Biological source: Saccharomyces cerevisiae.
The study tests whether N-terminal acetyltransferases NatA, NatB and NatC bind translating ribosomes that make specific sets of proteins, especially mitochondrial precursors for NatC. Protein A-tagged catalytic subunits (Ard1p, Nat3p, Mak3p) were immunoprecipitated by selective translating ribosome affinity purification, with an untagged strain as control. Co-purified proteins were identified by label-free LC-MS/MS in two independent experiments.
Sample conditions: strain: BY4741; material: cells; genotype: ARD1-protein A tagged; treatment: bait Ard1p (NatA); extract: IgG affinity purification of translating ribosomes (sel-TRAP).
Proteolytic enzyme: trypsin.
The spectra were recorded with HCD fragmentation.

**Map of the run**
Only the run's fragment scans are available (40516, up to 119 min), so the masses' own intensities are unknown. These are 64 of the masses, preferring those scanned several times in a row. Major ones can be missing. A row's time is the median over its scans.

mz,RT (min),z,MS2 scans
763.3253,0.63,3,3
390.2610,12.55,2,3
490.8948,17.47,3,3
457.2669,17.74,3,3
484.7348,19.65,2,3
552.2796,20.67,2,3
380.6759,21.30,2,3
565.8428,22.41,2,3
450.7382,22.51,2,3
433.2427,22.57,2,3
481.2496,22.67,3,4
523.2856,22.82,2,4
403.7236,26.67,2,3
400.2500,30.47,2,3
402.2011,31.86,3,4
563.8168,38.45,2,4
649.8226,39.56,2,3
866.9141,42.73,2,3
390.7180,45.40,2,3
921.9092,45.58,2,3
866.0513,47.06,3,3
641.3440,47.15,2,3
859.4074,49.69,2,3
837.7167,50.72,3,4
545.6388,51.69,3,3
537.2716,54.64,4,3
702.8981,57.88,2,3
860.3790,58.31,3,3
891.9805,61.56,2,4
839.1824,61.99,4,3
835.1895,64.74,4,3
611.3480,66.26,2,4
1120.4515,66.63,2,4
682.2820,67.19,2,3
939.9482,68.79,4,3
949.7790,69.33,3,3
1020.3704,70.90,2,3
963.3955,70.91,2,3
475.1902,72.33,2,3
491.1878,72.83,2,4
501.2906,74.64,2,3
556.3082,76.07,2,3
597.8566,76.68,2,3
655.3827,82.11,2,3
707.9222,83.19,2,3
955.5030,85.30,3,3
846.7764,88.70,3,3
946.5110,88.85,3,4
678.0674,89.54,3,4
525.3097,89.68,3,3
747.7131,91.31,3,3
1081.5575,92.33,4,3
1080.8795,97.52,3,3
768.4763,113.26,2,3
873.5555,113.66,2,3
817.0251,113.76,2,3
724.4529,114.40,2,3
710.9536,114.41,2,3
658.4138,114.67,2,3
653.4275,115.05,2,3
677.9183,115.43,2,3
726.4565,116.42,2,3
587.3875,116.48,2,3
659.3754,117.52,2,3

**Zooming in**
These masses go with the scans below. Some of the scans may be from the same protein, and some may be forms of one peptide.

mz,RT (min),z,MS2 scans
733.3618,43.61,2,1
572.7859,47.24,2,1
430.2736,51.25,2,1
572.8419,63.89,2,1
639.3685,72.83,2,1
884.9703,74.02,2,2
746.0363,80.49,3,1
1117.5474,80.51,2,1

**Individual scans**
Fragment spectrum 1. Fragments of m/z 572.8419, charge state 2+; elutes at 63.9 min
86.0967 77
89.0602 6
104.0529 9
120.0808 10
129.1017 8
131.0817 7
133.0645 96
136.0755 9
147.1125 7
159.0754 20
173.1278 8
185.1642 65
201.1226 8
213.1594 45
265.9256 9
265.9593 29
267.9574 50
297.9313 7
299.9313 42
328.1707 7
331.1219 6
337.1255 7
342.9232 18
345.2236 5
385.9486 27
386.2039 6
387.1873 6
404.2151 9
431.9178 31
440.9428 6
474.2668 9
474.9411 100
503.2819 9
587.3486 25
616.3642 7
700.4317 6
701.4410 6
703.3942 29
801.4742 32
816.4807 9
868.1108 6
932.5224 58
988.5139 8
Peak labels: 86.0967 [L/I immonium], 104.0529 [M immonium], 185.1642 [a2], 213.1594 [b2], 345.2236 [y3], 474.2668 [y4], 587.3486 [y5], 700.4317 [y6], 801.4742 [y7], 932.5224 [y8]
Suggested sequence: VLMTLLEGIR - almost certain, 99%
From: DNA repair and recombination protein RDH54 (RDH54, P38086)

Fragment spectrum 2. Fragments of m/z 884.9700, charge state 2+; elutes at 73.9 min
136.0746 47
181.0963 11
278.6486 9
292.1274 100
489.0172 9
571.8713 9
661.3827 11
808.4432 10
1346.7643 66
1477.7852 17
Peak labels: 136.0746 [Y immonium], 292.1274 [b2], 661.3827 [y6], 808.4432 [y7], 1346.7643 [y12], 1477.7852 [y13]
Suggested sequence: YQMPLSQLFSLNTVK - highly likely, 90%
From: DNA repair and recombination protein RDH54 (RDH54, P38086)

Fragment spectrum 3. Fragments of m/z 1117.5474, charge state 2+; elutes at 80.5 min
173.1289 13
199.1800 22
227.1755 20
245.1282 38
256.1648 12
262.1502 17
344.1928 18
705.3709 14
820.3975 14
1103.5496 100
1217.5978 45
Peak labels: 199.1800 [a2], 227.1755 [b2], 262.1502 [y2], 705.3709 [y6], 820.3975 [y7], 1103.5496 [y10], 1217.5978 [y11]
Suggested sequence: LILFDNDWNPSVDLQAMSR - highly likely, 90%
From: DNA repair and recombination protein RDH54 (RDH54, P38086)

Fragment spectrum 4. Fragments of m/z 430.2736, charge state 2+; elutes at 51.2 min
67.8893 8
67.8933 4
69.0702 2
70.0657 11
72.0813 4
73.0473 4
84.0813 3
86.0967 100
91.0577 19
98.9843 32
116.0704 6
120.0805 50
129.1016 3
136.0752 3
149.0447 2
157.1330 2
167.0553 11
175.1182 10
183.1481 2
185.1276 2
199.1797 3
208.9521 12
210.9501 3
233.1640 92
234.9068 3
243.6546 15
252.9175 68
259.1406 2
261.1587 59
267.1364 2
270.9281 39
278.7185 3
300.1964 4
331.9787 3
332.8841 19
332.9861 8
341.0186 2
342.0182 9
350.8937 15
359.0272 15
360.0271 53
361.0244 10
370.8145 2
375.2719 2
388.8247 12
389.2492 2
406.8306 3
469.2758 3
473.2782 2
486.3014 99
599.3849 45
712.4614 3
Peak labels: 70.0657 [P immonium], 86.0967 [L/I immonium], 120.0805 [F immonium], 175.1182 [y1], 233.1640 [a2], 243.6546 [y4 2+], 259.1406 [y2-NH3], 261.1587 [b2], 300.1964 [y5 2+], 389.2492 [y3], 469.2758 [y4-NH3], 486.3014 [y4], 599.3849 [y5]
Suggested sequence: FIIPITR - almost certain, 99%
From: DNA repair and recombination protein RDH54 (RDH54, P38086)

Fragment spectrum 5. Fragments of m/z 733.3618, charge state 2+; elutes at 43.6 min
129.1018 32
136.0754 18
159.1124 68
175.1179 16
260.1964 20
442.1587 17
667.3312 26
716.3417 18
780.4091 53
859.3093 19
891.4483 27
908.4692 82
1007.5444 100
Peak labels: 129.1018 [y1-H2O], 136.0754 [Y immonium], 260.1964 [y2], 442.1587 [b5-NH3], 667.3312 [y5], 780.4091 [y6], 891.4483 [y7-NH3], 908.4692 [y7], 1007.5444 [y8]
Suggested sequence: AGSNEVQLDYELK - highly likely, 90%
From: DNA repair and recombination protein RDH54 (RDH54, P38086)

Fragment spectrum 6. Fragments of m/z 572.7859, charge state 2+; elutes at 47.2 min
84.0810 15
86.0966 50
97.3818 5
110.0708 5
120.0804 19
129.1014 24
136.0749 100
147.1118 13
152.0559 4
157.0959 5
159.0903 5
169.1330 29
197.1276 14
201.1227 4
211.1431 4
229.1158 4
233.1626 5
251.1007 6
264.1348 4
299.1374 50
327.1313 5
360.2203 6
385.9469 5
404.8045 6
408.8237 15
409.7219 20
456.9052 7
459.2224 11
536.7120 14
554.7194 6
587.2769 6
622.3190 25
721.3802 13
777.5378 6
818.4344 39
Peak labels: 84.0810 [K-NH3 immonium], 120.0804 [F immonium], 129.1014 [y1-H2O], 136.0749 [Y immonium], 147.1118 [y1], 169.1330 [int(PV-CO)], 197.1276 [int(PV)], 299.1374 [a2], 327.1313 [b2], 360.2203 [y3], 409.7219 [y7 2+], 459.2224 [int(PVFD)], 622.3190 [y5], 721.3802 [y6], 818.4344 [y7]
Suggested sequence: YYPVFDVNK - almost certain, 99%
From: DNA repair and recombination protein RDH54 (RDH54, P38086)

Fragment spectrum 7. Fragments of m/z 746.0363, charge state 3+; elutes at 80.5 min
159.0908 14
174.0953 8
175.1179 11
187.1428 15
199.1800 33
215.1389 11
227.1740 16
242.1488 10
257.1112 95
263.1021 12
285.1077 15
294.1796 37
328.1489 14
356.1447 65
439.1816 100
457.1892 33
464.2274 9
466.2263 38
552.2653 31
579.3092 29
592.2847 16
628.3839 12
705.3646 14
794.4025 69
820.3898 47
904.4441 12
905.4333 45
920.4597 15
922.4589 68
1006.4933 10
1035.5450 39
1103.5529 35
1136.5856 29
Peak labels: 159.0908 [W immonium], 175.1179 [y1], 199.1800 [a2], 227.1740 [b2], 464.2274 [y4], 592.2847 [y5], 705.3646 [y6], 820.3898 [y7], 1006.4933 [y9], 1103.5529 [y10]
Suggested sequence: LILFDNDWNPSVDLQAMSR as its M+2 isotope - highly likely, 85%; other - less likely, 15%
From: DNA repair and recombination protein RDH54 (RDH54, P38086)

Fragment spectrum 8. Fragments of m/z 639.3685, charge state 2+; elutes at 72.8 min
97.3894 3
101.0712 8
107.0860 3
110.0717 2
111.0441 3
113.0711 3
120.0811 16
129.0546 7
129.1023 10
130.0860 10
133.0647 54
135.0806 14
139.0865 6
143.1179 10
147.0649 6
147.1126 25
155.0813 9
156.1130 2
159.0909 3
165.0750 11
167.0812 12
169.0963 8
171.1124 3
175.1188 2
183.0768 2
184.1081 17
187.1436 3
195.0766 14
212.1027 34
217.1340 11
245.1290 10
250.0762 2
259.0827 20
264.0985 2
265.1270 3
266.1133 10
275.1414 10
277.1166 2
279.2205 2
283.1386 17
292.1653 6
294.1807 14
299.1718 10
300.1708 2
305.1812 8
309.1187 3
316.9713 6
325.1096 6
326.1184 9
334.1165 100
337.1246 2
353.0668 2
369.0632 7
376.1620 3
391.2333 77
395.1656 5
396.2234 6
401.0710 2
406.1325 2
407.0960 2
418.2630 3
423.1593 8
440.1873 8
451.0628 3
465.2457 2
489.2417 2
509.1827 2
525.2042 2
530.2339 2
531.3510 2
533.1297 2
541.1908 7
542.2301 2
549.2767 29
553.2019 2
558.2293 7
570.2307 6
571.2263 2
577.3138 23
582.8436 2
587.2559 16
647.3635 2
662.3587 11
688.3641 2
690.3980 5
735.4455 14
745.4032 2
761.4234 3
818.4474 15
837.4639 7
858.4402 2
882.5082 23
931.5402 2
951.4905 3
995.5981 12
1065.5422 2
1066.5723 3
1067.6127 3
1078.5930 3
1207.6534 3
Peak labels: 120.0811 [F immonium], 129.1023 [y1-H2O], 130.0860 [y1-NH3], 147.1126 [y1], 184.1081 [a2], 195.0766 [b2-NH3], 212.1027 [b2], 265.1270 [b3-H2O], 266.1133 [b3-NH3], 283.1386 [b3], 305.1812 [y3], 396.2234 [b4], 418.2630 [y4], 465.2457 [int(IFGF)], 531.3510 [y5], 735.4455 [y7], 882.5082 [y8], 995.5981 [y9]
Suggested sequence: NPAIFGFLLSAK - almost certain, 99%
From: DNA repair and recombination protein RDH54 (RDH54, P38086)

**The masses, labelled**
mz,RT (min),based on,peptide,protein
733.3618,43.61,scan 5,AGSNEVQLDYELK,RDH54
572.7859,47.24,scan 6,YYPVFDVNK,RDH54
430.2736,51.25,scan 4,FIIPITR,RDH54
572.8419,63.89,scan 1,VLMTLLEGIR,RDH54
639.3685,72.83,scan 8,NPAIFGFLLSAK,RDH54
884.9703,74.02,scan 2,YQMPLSQLFSLNTVK,RDH54
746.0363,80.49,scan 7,LILFDNDWNPSVDLQAMSR as its M+2 isotope,RDH54
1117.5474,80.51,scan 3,LILFDNDWNPSVDLQAMSR,RDH54

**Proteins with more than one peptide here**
- Scans 1, 2, 3, 4, 5, 6, 7 and 8: 7 peptides of DNA repair and recombination protein RDH54 (RDH54, P38086). These scans cover residues 167-179, 219-233, 261-269, 533-539, 668-677, 730-741 and 755-773 of its 958 residues.